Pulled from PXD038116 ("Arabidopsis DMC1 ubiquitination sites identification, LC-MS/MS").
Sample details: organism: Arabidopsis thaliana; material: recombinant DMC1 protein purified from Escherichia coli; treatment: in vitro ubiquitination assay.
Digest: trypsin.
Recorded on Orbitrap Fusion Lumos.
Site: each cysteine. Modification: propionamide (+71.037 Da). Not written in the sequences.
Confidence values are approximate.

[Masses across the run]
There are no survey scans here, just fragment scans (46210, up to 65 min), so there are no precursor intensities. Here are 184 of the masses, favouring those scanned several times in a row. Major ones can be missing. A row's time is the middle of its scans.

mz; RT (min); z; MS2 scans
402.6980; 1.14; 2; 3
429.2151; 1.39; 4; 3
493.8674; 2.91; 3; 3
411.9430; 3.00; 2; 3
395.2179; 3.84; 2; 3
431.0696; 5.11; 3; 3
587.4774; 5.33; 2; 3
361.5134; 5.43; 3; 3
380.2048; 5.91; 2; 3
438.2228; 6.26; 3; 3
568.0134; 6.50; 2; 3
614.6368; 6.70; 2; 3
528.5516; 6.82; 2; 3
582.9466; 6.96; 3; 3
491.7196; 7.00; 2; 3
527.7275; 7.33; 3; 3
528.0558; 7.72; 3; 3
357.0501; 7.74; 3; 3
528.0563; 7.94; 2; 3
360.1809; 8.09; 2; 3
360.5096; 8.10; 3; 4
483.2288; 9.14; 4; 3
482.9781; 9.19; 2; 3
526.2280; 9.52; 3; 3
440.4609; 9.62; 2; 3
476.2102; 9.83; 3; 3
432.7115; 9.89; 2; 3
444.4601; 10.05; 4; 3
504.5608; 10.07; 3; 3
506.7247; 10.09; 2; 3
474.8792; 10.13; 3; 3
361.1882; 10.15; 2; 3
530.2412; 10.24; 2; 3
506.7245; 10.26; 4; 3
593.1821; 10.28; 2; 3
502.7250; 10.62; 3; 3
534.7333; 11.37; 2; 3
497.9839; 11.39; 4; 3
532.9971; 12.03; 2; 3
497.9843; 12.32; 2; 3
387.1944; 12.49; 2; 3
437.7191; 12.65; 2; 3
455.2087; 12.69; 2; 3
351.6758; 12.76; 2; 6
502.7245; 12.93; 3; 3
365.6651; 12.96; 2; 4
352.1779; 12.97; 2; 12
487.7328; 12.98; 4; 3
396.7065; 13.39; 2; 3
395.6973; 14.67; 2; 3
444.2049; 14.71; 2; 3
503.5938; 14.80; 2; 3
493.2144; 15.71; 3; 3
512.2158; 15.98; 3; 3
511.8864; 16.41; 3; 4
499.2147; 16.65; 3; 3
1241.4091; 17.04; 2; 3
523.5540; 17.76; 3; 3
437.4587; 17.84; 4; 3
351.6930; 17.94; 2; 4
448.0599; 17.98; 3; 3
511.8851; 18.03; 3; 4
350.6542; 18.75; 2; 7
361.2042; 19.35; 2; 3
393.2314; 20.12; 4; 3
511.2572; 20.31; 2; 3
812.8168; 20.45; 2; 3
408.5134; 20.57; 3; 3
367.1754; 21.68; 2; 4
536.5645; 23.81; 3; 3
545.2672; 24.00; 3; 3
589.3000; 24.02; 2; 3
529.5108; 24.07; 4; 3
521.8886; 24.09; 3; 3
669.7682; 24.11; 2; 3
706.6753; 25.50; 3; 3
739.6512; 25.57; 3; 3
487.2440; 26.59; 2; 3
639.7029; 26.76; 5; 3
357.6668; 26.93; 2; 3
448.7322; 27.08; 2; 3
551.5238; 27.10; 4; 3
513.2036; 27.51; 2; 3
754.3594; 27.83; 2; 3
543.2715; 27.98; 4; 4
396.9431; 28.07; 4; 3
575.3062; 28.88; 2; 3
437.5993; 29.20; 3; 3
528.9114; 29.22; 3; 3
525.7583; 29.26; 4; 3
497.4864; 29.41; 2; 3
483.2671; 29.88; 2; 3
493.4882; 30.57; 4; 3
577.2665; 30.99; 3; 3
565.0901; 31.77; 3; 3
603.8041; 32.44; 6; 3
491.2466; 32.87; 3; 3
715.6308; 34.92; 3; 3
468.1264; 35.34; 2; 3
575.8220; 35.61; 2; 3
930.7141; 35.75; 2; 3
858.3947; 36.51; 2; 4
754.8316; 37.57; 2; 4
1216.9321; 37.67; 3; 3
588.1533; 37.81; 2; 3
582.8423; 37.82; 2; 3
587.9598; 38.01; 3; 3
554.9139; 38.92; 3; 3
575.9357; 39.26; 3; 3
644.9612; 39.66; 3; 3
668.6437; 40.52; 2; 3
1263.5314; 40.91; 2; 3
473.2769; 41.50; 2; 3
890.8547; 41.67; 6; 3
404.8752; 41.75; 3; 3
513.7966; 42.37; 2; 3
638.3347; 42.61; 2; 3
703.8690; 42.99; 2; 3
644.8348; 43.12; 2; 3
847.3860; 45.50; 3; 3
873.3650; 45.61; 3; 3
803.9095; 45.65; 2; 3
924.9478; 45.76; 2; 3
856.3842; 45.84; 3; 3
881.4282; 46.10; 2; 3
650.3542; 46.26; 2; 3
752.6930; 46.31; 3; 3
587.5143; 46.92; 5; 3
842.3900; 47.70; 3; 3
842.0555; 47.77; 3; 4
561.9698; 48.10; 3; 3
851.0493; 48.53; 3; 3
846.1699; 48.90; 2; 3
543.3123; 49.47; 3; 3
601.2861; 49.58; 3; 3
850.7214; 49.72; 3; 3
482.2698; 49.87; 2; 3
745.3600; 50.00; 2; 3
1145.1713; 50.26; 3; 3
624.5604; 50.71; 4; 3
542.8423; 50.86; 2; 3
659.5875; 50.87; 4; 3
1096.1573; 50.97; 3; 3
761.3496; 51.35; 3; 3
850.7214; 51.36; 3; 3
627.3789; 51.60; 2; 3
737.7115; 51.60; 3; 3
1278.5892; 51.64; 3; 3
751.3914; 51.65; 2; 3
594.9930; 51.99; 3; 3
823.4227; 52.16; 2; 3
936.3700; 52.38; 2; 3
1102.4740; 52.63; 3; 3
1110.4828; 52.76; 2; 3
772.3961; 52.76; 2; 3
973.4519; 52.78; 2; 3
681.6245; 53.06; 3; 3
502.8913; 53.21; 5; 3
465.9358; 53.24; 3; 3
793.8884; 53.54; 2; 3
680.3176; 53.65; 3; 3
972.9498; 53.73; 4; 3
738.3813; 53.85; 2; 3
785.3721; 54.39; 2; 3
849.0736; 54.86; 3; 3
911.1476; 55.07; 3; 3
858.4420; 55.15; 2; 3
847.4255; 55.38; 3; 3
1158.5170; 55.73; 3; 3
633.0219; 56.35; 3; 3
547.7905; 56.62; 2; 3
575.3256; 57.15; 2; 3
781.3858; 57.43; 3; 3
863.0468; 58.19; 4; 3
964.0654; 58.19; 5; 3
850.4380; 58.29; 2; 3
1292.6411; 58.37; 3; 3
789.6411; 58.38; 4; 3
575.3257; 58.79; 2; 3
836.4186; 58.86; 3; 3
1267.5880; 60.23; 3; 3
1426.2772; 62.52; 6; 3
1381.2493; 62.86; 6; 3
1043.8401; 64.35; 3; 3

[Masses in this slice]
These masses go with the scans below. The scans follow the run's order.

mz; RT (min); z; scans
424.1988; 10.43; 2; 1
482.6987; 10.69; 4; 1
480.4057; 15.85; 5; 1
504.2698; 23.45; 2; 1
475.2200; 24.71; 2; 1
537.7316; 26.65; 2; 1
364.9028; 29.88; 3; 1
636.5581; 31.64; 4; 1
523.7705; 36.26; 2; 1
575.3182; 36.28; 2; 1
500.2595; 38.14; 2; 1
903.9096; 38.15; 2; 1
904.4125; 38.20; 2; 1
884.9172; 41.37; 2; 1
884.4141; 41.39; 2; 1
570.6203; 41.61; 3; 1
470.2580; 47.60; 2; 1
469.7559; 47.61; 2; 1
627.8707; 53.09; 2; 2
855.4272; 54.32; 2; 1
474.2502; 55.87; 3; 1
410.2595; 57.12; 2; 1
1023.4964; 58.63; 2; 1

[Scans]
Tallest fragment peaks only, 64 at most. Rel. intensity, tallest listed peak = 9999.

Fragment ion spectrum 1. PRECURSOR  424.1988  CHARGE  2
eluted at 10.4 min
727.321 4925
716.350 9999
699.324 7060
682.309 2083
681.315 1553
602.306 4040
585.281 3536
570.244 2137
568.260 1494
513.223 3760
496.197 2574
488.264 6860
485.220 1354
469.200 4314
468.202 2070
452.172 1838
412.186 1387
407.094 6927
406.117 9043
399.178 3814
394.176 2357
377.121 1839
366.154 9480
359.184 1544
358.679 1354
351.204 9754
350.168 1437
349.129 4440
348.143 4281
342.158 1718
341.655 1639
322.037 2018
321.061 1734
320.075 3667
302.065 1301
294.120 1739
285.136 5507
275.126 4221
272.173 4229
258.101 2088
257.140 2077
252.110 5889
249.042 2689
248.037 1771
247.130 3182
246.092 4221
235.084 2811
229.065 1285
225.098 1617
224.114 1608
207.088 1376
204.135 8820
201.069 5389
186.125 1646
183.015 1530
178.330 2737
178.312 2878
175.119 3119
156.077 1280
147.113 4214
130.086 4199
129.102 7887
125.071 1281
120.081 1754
Shortlist:
- MNNHFGK	near certain
Peak labels: 147.113 (y1), 204.135 (y2), 351.204 (y3), 488.264 (y4), 602.306 (y5), 716.350 (y6), 358.679 (y6++), 246.092 (b2), 129.102 (y1-H2O), 130.086 (y1-NH3), 186.125 (y2-H2O), 585.281 (y5-NH3), 699.324 (y6-NH3), 350.168 (y6-NH3++), 229.065 (b2-NH3), 342.158 (internal HFG), 366.154 (internal NNH), 399.178 (internal NHF), 513.223 (internal NNHF), 120.081 (Imm-F)

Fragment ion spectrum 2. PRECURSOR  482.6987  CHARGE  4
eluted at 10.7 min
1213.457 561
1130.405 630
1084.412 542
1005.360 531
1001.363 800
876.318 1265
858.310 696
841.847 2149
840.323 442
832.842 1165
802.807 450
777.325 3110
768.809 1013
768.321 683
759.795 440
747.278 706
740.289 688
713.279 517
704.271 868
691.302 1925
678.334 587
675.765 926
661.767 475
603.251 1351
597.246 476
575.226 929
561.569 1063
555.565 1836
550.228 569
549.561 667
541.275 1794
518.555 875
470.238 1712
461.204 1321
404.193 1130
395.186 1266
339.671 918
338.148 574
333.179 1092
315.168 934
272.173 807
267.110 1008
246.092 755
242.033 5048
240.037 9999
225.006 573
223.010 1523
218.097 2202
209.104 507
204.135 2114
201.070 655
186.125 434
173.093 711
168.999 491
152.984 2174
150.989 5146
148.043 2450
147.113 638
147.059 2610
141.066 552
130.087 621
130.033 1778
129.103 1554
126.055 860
Shortlist:
- CAEGDCREDEHAHEGK	near certain
Peak labels: 147.113 (y1), 204.135 (y2), 333.179 (y3), 470.238 (y4), 541.275 (y5), 678.334 (y6), 339.671 (y6++), 404.193 (y7++), 691.302 (y11++), 461.204 (y11+++), 777.325 (y13++), 518.555 (y13+++), 841.847 (y14++), 561.569 (y14+++), 246.092 (b2), 129.103 (y1-H2O), 130.087 (y1-NH3), 186.125 (y2-H2O), 315.168 (y3-H2O), 395.186 (y7-H2O++), 768.321 (y13-H2O++), 768.809 (y13-NH3++), 832.842 (y14-H2O++), 147.059 (a1), 218.097 (a2), 338.148 (internal EHA), 575.226 (internal DCRE)

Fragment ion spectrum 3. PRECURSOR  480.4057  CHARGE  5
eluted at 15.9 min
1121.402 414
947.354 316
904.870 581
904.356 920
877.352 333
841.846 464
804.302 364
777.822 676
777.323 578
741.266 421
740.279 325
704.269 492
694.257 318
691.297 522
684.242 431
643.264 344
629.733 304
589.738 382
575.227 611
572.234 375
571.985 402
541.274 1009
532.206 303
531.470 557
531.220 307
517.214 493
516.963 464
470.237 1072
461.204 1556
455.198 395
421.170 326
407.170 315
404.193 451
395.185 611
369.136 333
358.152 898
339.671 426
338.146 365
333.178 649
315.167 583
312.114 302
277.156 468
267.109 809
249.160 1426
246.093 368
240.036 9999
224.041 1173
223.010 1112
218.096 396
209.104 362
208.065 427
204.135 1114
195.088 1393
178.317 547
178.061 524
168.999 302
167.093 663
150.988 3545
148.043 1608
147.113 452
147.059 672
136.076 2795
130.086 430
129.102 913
Against scan 2, the neutral mass is about 470.23 Da heavier. Shared peaks include scan 2's y4, y5, y6++, y7++, y11++, y11+++, y13++ and y14++.
Shortlist:
- LYGHCAEGDCREDEHAHEGK	near certain
Peak labels: 147.113 (y1), 204.135 (y2), 333.178 (y3), 167.093 (y3++), 470.237 (y4), 541.274 (y5), 339.671 (y6++), 404.193 (y7++), 691.297 (y11++), 461.204 (y11+++), 777.323 (y13++), 841.846 (y14++), 643.264 (y16+++), 277.156 (b2), 531.220 (b13+++), 129.102 (y1-H2O), 130.086 (y1-NH3), 315.167 (y3-H2O), 395.185 (y7-H2O++), 249.160 (a2), 338.146 (internal EHA), 358.152 (internal YGH), 369.136 (internal GHC), 575.227 (internal DCRE), 136.076 (Imm-Y), 777.822 (y13++ M+1)

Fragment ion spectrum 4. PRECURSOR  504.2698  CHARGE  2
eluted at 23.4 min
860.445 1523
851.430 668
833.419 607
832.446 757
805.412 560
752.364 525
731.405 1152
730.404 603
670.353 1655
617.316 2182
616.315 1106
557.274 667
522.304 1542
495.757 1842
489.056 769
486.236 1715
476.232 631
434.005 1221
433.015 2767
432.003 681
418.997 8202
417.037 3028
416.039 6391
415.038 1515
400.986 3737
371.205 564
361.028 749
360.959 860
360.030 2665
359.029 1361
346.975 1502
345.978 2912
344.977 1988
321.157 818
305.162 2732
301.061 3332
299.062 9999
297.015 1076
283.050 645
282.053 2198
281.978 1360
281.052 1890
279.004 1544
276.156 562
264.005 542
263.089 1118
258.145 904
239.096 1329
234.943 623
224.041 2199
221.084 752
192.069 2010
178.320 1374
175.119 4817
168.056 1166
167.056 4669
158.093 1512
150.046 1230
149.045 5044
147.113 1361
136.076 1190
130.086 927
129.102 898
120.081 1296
Shortlist:
- RVDDALYR	near certain
Peak labels: 175.119 (y1), 522.304 (y4), 752.364 (y6), 851.430 (y7), 371.205 (b3), 486.236 (b4), 557.274 (b5), 670.353 (b6), 833.419 (b7), 158.093 (y1-NH3), 321.157 (y2-NH3), 495.757 (parent-NH3++), 136.076 (Imm-Y)

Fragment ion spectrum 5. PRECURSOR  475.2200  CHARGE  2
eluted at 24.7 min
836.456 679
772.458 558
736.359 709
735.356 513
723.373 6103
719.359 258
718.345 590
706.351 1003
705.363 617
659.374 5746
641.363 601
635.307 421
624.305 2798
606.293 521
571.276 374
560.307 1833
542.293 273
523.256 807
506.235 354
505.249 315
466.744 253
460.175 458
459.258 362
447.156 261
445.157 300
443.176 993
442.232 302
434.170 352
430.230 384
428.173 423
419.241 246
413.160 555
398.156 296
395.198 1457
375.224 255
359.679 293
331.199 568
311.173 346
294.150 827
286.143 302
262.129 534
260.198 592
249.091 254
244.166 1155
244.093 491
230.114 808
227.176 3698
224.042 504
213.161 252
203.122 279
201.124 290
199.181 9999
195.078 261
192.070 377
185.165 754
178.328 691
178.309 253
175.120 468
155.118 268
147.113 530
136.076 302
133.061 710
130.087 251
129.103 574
Shortlist:
- DQAMEDIK	toss-up
Peak labels: 147.113 (y1), 260.198 (y2), 375.224 (y3), 635.307 (y5), 706.351 (y6), 244.093 (b2), 129.103 (y1-H2O), 130.087 (y1-NH3)

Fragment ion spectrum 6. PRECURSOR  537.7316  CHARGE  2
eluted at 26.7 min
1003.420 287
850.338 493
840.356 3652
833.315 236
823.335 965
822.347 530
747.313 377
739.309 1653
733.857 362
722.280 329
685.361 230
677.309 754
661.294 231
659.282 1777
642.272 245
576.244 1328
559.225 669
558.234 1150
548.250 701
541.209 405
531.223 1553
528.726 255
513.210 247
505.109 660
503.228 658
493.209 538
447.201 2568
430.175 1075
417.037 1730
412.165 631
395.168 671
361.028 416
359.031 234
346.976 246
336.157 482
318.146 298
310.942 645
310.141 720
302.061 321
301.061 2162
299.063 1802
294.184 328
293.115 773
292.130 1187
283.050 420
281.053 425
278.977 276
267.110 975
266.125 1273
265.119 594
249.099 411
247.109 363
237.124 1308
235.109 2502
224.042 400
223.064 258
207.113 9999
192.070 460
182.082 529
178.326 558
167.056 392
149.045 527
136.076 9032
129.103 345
Shortlist:
- AYTYEHQY	near certain
Peak labels: 182.082 (y1), 310.141 (y2), 447.201 (y3), 576.244 (y4), 739.309 (y5), 840.356 (y6), 1003.420 (y7), 235.109 (b2), 336.157 (b3), 292.130 (y2-H2O), 293.115 (y2-NH3), 430.175 (y3-NH3), 558.234 (y4-H2O), 722.280 (y5-NH3), 822.347 (y6-H2O), 823.335 (y6-NH3), 412.165 (y6-NH3++), 493.209 (y7-H2O++), 318.146 (b3-H2O), 747.313 (b6-H2O), 207.113 (a2), 528.726 (parent-H2O++), 237.124 (internal YT-CO), 247.109 (internal YT-H2O), 249.099 (internal EH-H2O), 265.119 (internal YT), 266.125 (internal HQ), 267.110 (internal EH), 395.168 (internal EHQ), 531.223 (internal TYEH), 136.076 (Imm-Y)

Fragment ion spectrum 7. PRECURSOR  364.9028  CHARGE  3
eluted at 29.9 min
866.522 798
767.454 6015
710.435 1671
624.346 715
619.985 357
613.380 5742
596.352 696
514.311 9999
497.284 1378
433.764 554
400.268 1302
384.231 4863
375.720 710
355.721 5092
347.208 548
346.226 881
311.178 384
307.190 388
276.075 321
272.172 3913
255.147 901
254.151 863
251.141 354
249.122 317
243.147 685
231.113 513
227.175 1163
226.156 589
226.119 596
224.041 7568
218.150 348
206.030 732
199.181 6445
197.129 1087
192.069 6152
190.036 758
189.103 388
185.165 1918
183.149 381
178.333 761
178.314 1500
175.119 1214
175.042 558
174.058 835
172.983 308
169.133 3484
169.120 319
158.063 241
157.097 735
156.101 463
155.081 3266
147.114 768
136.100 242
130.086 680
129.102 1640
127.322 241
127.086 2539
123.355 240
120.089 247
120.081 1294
Shortlist:
- LIVGPVNKPR	near certain
Peak labels: 175.119 (y1), 272.172 (y2), 400.268 (y3), 514.311 (y4), 613.380 (y5), 307.190 (y5++), 710.435 (y6), 355.721 (y6++), 767.454 (y7), 384.231 (y7++), 866.522 (y8), 433.764 (y8++), 227.175 (b2), 255.147 (y2-NH3), 497.284 (y4-NH3), 596.352 (y5-NH3), 347.208 (y6-NH3++), 375.720 (y7-NH3++), 199.181 (a2), 127.086 (internal GP-CO), 129.102 (internal VG-CO), 155.081 (internal GP), 157.097 (internal VG), 169.133 (internal PV-CO), 197.129 (internal PV), 226.156 (internal KP), 243.147 (internal NK), 254.151 (internal VGP)

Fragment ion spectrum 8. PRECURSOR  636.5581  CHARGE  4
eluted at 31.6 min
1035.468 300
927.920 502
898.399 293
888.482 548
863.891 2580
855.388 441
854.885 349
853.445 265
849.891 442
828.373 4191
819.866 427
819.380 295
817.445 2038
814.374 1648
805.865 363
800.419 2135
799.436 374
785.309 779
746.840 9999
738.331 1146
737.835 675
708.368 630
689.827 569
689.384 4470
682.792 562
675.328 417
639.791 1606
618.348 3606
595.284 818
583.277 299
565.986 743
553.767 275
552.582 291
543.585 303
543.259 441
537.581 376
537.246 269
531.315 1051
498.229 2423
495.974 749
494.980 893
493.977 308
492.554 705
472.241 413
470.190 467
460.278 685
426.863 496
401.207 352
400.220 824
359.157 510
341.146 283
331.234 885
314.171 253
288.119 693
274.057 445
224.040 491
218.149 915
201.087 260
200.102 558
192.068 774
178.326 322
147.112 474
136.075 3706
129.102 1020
Shortlist:
- KAEEHISSSHGDVDYAQASAELAK	near certain
Peak labels: 147.112 (y1), 218.149 (y2), 331.234 (y3), 460.278 (y4), 531.315 (y5), 618.348 (y6), 689.384 (y7), 817.445 (y8), 888.482 (y9), 595.284 (b5), 708.368 (b6), 553.767 (b10++), 639.791 (b12++), 426.863 (b12+++), 746.840 (b14++), 498.229 (b14+++), 828.373 (b15++), 552.582 (b15+++), 863.891 (b16++), 927.920 (b17++), 738.331 (b21+++), 129.102 (y1-H2O), 799.436 (y8-H2O), 800.419 (y8-NH3), 400.220 (y8-H2O++), 737.835 (b14-H2O++), 854.885 (b16-H2O++), 200.102 (internal AQ), 201.087 (internal AE), 288.119 (internal SAE), 314.171 (internal AEL), 359.157 (internal ASAE), 401.207 (internal SAEL), 136.075 (Imm-Y), 855.388 (b16-H2O++ M+1)

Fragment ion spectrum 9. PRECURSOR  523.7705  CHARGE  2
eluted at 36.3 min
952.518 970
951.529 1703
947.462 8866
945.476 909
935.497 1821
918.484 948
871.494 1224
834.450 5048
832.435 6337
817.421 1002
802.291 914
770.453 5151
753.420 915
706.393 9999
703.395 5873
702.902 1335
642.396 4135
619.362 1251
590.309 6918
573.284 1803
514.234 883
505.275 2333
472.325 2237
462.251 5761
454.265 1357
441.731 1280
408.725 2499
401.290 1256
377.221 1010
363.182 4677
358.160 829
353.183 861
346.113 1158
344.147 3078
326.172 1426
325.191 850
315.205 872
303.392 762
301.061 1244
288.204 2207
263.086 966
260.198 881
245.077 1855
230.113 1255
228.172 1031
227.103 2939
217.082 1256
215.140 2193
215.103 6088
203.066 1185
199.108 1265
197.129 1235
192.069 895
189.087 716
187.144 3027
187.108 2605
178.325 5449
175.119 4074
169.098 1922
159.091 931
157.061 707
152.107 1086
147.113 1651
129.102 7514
Shortlist:
- VDELQVGMR	near certain
Peak labels: 175.119 (y1), 363.182 (y3), 462.251 (y4), 590.309 (y5), 703.395 (y6), 832.435 (y7), 947.462 (y8), 215.103 (b2), 344.147 (b3), 573.284 (y5-NH3), 187.108 (a2), 358.160 (internal DEL)

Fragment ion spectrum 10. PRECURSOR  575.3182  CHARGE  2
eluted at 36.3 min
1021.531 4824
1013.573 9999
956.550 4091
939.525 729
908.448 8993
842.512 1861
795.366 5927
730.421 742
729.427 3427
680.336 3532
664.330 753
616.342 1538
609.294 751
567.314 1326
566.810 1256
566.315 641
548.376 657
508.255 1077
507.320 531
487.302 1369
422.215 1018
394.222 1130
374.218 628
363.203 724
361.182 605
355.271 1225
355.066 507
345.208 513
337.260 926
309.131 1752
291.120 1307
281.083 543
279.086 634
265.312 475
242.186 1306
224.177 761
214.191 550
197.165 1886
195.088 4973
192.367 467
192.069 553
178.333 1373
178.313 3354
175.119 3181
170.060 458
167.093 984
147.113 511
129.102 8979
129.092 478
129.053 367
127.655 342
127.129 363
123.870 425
Shortlist:
- KLIDATFADR	near certain
Peak labels: 175.119 (y1), 361.182 (y3), 508.255 (y4), 609.294 (y5), 680.336 (y6), 795.366 (y7), 908.448 (y8), 1021.531 (y9), 242.186 (b2), 355.271 (b3), 224.177 (b2-H2O), 337.260 (b3-H2O), 214.191 (a2), 566.315 (parent-H2O++)
Probable second peptide in the scan: HGNILEIAQR, charge 2, m/z 575.82; its peaks: 195.088 (b2), 309.131 (b3), 374.218 (y3), 422.215 (b4), 487.302 (y4), 616.342 (y5), 729.427 (y6), 842.512 (y7), 956.550 (y8), 1013.573 (y9)

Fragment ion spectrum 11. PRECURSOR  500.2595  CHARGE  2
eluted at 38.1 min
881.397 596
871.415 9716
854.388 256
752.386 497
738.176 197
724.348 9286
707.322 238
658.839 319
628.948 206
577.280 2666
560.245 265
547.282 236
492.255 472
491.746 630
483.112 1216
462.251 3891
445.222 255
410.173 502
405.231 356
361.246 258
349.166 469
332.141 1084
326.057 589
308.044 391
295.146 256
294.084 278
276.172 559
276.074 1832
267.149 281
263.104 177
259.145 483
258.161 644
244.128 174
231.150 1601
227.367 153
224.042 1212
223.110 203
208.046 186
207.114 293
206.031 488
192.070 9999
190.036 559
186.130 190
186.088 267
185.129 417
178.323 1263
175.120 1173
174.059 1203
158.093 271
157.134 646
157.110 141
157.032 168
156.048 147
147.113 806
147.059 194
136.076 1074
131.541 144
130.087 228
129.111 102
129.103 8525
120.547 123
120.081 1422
Shortlist:
- KFFDICR	near certain
Peak labels: 175.120 (y1), 349.166 (y2), 462.251 (y3), 577.280 (y4), 724.348 (y5), 871.415 (y6), 276.172 (b2), 157.110 (y1-H2O), 158.093 (y1-NH3), 332.141 (y2-NH3), 445.222 (y3-NH3), 707.322 (y5-NH3), 854.388 (y6-NH3), 258.161 (b2-H2O), 259.145 (b2-NH3), 405.231 (b3-H2O), 491.746 (parent-NH3++), 263.104 (internal FD), 267.149 (internal FF-CO), 295.146 (internal FF), 410.173 (internal FFD), 120.081 (Imm-F)

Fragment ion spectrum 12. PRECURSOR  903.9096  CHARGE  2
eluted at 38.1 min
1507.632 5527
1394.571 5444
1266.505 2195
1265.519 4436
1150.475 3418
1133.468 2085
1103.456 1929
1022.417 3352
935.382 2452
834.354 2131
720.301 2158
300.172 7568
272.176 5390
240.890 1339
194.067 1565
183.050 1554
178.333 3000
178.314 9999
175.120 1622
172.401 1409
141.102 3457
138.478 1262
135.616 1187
Shortlist:
- IWIEDQSTNCGENAR	near certain
Peak labels: 175.120 (y1), 720.301 (y6), 834.354 (y7), 935.382 (y8), 1022.417 (y9), 1150.475 (y10), 1265.519 (y11), 1394.571 (y12), 1507.632 (y13), 300.172 (b2), 1133.468 (y10-NH3), 272.176 (a2)

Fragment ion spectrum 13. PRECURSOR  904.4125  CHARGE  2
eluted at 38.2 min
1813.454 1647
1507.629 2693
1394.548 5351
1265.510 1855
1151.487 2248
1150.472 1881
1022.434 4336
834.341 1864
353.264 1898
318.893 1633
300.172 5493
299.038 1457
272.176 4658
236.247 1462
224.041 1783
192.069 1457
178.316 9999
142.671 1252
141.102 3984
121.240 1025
Shortlist:
- IWIEDQSTNCGENAR as its M+1 isotope	very likely
Peak labels: 834.341 (y7), 1022.434 (y9), 1150.472 (y10), 1265.510 (y11), 1394.548 (y12), 1507.629 (y13), 300.172 (b2), 272.176 (a2)

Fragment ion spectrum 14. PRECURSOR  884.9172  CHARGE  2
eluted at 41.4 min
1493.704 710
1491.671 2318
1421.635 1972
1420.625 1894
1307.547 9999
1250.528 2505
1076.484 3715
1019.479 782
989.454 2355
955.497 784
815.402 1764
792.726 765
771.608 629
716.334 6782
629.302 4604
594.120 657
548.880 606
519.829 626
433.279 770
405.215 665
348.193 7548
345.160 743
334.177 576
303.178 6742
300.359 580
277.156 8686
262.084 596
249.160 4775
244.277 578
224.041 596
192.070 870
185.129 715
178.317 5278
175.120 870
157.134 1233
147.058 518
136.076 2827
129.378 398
Shortlist:
- YLAIGCSCVSPNDQR as its M+1 isotope	near certain
Peak labels: 175.120 (y1), 303.178 (y2), 629.302 (y5), 716.334 (y6), 815.402 (y7), 989.454 (y8), 1076.484 (y9), 1250.528 (y10), 1307.547 (y11), 1420.625 (y12), 1491.671 (y13), 277.156 (b2), 348.193 (b3), 249.160 (a2), 157.134 (internal LA-CO), 185.129 (internal LA), 262.084 (internal CS), 345.160 (internal IGC), 136.076 (Imm-Y), 1421.635 (y12 M+1)

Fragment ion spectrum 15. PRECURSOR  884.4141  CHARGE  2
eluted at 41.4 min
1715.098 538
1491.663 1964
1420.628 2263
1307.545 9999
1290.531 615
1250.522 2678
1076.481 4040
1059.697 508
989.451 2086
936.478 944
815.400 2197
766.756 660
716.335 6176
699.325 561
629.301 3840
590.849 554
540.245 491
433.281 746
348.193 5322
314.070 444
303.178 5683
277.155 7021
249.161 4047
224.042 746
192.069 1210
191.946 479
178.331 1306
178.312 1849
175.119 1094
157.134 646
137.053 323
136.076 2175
Shortlist:
- YLAIGCSCVSPNDQR	near certain
Peak labels: 175.119 (y1), 303.178 (y2), 629.301 (y5), 716.335 (y6), 815.400 (y7), 989.451 (y8), 1076.481 (y9), 1250.522 (y10), 1307.545 (y11), 1420.628 (y12), 1491.663 (y13), 277.155 (b2), 348.193 (b3), 1290.531 (y11-NH3), 249.161 (a2), 136.076 (Imm-Y)

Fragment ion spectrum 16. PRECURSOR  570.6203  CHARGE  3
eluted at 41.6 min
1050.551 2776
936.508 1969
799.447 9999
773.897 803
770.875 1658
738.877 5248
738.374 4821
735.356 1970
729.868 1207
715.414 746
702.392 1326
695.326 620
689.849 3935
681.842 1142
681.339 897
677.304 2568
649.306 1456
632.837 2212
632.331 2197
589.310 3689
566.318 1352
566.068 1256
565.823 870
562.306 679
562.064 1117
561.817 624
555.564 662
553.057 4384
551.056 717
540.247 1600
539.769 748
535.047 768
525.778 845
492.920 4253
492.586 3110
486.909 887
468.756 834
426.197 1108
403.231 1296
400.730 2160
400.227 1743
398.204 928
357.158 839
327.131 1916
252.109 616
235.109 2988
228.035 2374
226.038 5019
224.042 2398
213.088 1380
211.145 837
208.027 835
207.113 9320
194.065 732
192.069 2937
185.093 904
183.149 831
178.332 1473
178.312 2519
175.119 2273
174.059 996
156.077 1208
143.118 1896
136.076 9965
Shortlist:
- YAPDNVNHPLWVER	near certain
Peak labels: 175.119 (y1), 403.231 (y3), 589.310 (y4), 702.392 (y5), 799.447 (y6), 400.227 (y6++), 936.508 (y7), 468.756 (y7++), 1050.551 (y8), 525.778 (y8++), 632.331 (y10++), 689.849 (y11++), 738.374 (y12++), 492.586 (y12+++), 773.897 (y13++), 235.109 (b2), 681.339 (y11-NH3++), 729.868 (y12-NH3++), 695.326 (b12-NH3++), 207.113 (a2), 183.149 (internal PL-CO), 185.093 (internal PD-CO), 211.145 (internal PL), 213.088 (internal PD), 252.109 (internal NH), 327.131 (internal PDN), 426.197 (internal PDNV), 677.304 (internal PDNVNH), 136.076 (Imm-Y), 492.920 (y12+++ M+1), 632.837 (y10++ M+1), 681.842 (y11-NH3++ M+1), 738.877 (y12++ M+1)

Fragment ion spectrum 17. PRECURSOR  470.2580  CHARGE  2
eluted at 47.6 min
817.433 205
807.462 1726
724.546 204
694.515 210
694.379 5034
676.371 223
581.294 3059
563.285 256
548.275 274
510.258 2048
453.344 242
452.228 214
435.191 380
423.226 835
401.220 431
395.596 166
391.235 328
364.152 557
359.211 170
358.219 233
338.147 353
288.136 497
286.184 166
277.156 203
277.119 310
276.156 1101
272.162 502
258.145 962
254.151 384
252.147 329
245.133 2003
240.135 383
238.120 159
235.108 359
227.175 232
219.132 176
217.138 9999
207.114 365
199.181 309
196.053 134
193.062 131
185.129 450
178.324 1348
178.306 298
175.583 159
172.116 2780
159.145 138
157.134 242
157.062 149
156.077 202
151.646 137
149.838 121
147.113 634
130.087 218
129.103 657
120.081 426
Shortlist:
- MLLASFEK as its M+1 isotope	near certain
Peak labels: 147.113 (y1), 276.156 (y2), 423.226 (y3), 510.258 (y4), 581.294 (y5), 694.379 (y6), 807.462 (y7), 245.133 (b2), 358.219 (b3), 129.103 (y1-H2O), 130.087 (y1-NH3), 258.145 (y2-H2O), 563.285 (y5-H2O), 676.371 (y6-H2O), 217.138 (a2), 157.134 (internal LA-CO), 185.129 (internal LA), 199.181 (internal LL-CO), 207.114 (internal SF-CO), 227.175 (internal LL), 235.108 (internal SF), 254.151 (internal LAS-H2O), 272.162 (internal LAS), 277.119 (internal FE), 364.152 (internal SFE), 435.191 (internal ASFE), 120.081 (Imm-F)

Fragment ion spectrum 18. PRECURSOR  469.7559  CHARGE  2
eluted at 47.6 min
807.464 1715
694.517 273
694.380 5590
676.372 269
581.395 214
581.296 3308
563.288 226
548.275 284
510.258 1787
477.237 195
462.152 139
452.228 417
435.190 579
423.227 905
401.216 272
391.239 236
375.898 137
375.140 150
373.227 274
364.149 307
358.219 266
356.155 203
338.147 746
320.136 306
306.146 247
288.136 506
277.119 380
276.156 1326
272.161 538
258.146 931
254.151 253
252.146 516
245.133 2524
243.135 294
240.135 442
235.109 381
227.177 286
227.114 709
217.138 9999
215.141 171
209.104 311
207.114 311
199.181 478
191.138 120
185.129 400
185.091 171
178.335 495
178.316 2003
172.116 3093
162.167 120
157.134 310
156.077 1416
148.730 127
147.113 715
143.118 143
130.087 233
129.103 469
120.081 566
Shortlist:
- MLLASFEK	near certain
Peak labels: 147.113 (y1), 276.156 (y2), 423.227 (y3), 510.258 (y4), 581.296 (y5), 694.380 (y6), 807.464 (y7), 245.133 (b2), 358.219 (b3), 129.103 (y1-H2O), 130.087 (y1-NH3), 258.146 (y2-H2O), 563.288 (y5-H2O), 676.372 (y6-H2O), 217.138 (a2), 157.134 (internal LA-CO), 185.129 (internal LA), 199.181 (internal LL-CO), 207.114 (internal SF-CO), 227.177 (internal LL), 235.109 (internal SF), 254.151 (internal LAS-H2O), 272.161 (internal LAS), 277.119 (internal FE), 288.136 (internal ASF-H2O), 306.146 (internal ASF), 364.149 (internal SFE), 435.190 (internal ASFE), 120.081 (Imm-F)

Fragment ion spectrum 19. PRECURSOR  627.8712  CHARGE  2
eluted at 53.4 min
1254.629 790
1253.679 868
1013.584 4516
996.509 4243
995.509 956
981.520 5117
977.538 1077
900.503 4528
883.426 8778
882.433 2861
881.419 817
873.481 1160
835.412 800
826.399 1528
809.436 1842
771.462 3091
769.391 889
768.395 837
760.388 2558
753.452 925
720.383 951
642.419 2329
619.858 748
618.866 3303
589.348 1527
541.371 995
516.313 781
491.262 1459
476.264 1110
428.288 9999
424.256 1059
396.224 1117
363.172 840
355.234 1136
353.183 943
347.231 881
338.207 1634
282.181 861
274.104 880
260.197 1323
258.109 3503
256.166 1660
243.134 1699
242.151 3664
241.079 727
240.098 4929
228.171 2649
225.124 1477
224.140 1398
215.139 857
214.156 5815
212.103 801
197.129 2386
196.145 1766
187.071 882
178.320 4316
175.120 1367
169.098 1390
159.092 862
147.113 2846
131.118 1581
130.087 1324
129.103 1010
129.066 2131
Shortlist:
- QLLEQ[Deamidated]TLPAIK	near certain
Peak labels: 147.113 (y1), 260.197 (y2), 428.288 (y4), 541.371 (y5), 642.419 (y6), 771.462 (y7), 900.503 (y8), 1013.584 (y9), 242.151 (b2), 355.234 (b3), 129.103 (y1-H2O), 130.087 (y1-NH3), 753.452 (y7-H2O), 224.140 (b2-H2O), 225.124 (b2-NH3), 338.207 (b3-NH3), 809.436 (b7-H2O), 977.538 (b9-H2O), 214.156 (a2), 618.866 (parent-H2O++), 282.181 (internal LPA)

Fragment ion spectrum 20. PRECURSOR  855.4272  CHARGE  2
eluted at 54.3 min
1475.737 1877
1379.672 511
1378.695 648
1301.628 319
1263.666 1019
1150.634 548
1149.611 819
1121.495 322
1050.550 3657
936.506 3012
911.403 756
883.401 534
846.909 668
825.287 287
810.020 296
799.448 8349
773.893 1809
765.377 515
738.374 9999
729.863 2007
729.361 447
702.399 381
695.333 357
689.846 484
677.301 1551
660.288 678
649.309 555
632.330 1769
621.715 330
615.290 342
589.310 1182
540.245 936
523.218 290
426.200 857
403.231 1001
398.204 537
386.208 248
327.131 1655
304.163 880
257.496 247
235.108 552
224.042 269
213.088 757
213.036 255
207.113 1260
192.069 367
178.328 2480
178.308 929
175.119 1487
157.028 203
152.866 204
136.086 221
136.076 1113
Same neutral mass as scan 16, in a different charge state, but 13 min later. The peaks in common include that scan's y5, y6, y7, y8, y10++, y11++, y12++ and y13++.
Shortlist:
- YAPDNVNHPLWVER	near certain
Peak labels: 175.119 (y1), 304.163 (y2), 403.231 (y3), 589.310 (y4), 702.399 (y5), 799.448 (y6), 936.506 (y7), 1050.550 (y8), 1149.611 (y9), 1263.666 (y10), 632.330 (y10++), 1378.695 (y11), 689.846 (y11++), 1475.737 (y12), 738.374 (y12++), 773.893 (y13++), 235.108 (b2), 911.403 (b8), 386.208 (y3-NH3), 729.361 (y12-H2O++), 729.863 (y12-NH3++), 765.377 (y13-NH3++), 695.333 (b12-NH3++), 207.113 (a2), 883.401 (a8), 846.909 (parent-NH3++), 213.088 (internal PD), 327.131 (internal PDN), 426.200 (internal PDNV), 540.245 (internal PDNVN), 677.301 (internal PDNVNH), 136.076 (Imm-Y)

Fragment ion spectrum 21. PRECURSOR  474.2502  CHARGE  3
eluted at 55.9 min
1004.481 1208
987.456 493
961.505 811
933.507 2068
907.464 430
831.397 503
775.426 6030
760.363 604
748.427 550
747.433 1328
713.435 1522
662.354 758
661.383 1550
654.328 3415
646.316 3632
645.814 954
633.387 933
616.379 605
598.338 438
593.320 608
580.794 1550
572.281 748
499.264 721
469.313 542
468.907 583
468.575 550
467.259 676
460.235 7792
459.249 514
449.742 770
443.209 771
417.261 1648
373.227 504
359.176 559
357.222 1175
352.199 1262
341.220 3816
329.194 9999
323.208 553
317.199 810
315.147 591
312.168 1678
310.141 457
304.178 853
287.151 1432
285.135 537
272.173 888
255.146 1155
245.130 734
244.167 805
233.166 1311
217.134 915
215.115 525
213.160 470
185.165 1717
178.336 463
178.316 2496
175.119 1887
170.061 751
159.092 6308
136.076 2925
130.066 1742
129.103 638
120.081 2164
Shortlist:
- LFRPFNWMGPR	near certain
Peak labels: 175.119 (y1), 272.173 (y2), 329.194 (y3), 460.235 (y4), 646.316 (y5), 760.363 (y6), 1004.481 (y8), 580.794 (y9++), 654.328 (y10++), 417.261 (b3), 661.383 (b5), 775.426 (b6), 961.505 (b7), 255.146 (y2-NH3), 312.168 (y3-NH3), 443.209 (y4-NH3), 315.147 (y5-NH3++), 987.456 (y8-NH3), 572.281 (y9-NH3++), 645.814 (y10-NH3++), 233.166 (a2), 633.387 (a5), 747.433 (a6), 933.507 (a7), 468.575 (parent-NH3+++), 217.134 (internal PF-CO), 245.130 (internal PF), 304.178 (internal FR), 120.081 (Imm-F), 159.092 (Imm-W), 468.907 (parent-NH3+++ M+1)

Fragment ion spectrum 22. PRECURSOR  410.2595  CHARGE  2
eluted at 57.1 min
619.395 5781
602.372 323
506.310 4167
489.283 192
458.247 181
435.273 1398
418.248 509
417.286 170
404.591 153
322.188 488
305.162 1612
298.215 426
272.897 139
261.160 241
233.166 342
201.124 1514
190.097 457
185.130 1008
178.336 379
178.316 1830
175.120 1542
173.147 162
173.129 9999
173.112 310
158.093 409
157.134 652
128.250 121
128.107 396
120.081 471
Shortlist:
- SIIALFR	near certain
Peak labels: 175.120 (y1), 322.188 (y2), 435.273 (y3), 506.310 (y4), 619.395 (y5), 201.124 (b2), 158.093 (y1-NH3), 305.162 (y2-NH3), 418.248 (y3-NH3), 489.283 (y4-NH3), 602.372 (y5-NH3), 173.129 (a2), 157.134 (internal IA-CO), 185.130 (internal IA), 233.166 (internal LF-CO), 261.160 (internal LF), 298.215 (internal IIA), 120.081 (Imm-F)

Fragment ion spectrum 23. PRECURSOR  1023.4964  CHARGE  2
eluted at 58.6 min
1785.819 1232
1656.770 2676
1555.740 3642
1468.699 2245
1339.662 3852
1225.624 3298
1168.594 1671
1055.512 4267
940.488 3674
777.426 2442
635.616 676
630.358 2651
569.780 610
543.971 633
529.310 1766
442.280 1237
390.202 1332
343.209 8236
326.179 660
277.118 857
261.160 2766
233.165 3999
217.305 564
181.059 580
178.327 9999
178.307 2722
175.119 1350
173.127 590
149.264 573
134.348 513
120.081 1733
Shortlist:
- LFETSENGLDYFTSVPAR	near certain
Peak labels: 175.119 (y1), 343.209 (y3), 442.280 (y4), 529.310 (y5), 630.358 (y6), 777.426 (y7), 940.488 (y8), 1055.512 (y9), 1168.594 (y10), 1225.624 (y11), 1339.662 (y12), 1468.699 (y13), 1555.740 (y14), 1656.770 (y15), 1785.819 (y16), 261.160 (b2), 390.202 (b3), 326.179 (y3-NH3), 233.165 (a2), 277.118 (internal FE), 120.081 (Imm-F)

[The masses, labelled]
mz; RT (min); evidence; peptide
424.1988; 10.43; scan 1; MNNHFGK
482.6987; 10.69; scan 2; CAEGDCREDEHAHEGK
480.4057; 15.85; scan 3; LYGHCAEGDCREDEHAHEGK
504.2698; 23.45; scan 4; RVDDALYR
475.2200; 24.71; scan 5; DQAMEDIK (uncertain)
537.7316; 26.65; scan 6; AYTYEHQY
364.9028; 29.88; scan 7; LIVGPVNKPR
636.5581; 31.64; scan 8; KAEEHISSSHGDVDYAQASAELAK
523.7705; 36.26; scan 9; VDELQVGMR
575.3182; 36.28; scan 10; KLIDATFADR
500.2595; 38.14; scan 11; KFFDICR
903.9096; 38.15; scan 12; IWIEDQSTNCGENAR
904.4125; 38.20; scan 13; IWIEDQSTNCGENAR as its M+1 isotope
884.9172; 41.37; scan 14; YLAIGCSCVSPNDQR as its M+1 isotope
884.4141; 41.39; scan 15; YLAIGCSCVSPNDQR
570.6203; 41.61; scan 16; YAPDNVNHPLWVER
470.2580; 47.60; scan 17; MLLASFEK as its M+1 isotope
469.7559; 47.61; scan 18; MLLASFEK
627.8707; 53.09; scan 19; QLLEQ[Deamidated]TLPAIK
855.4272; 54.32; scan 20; YAPDNVNHPLWVER
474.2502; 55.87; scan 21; LFRPFNWMGPR
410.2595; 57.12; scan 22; SIIALFR
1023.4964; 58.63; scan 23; LFETSENGLDYFTSVPAR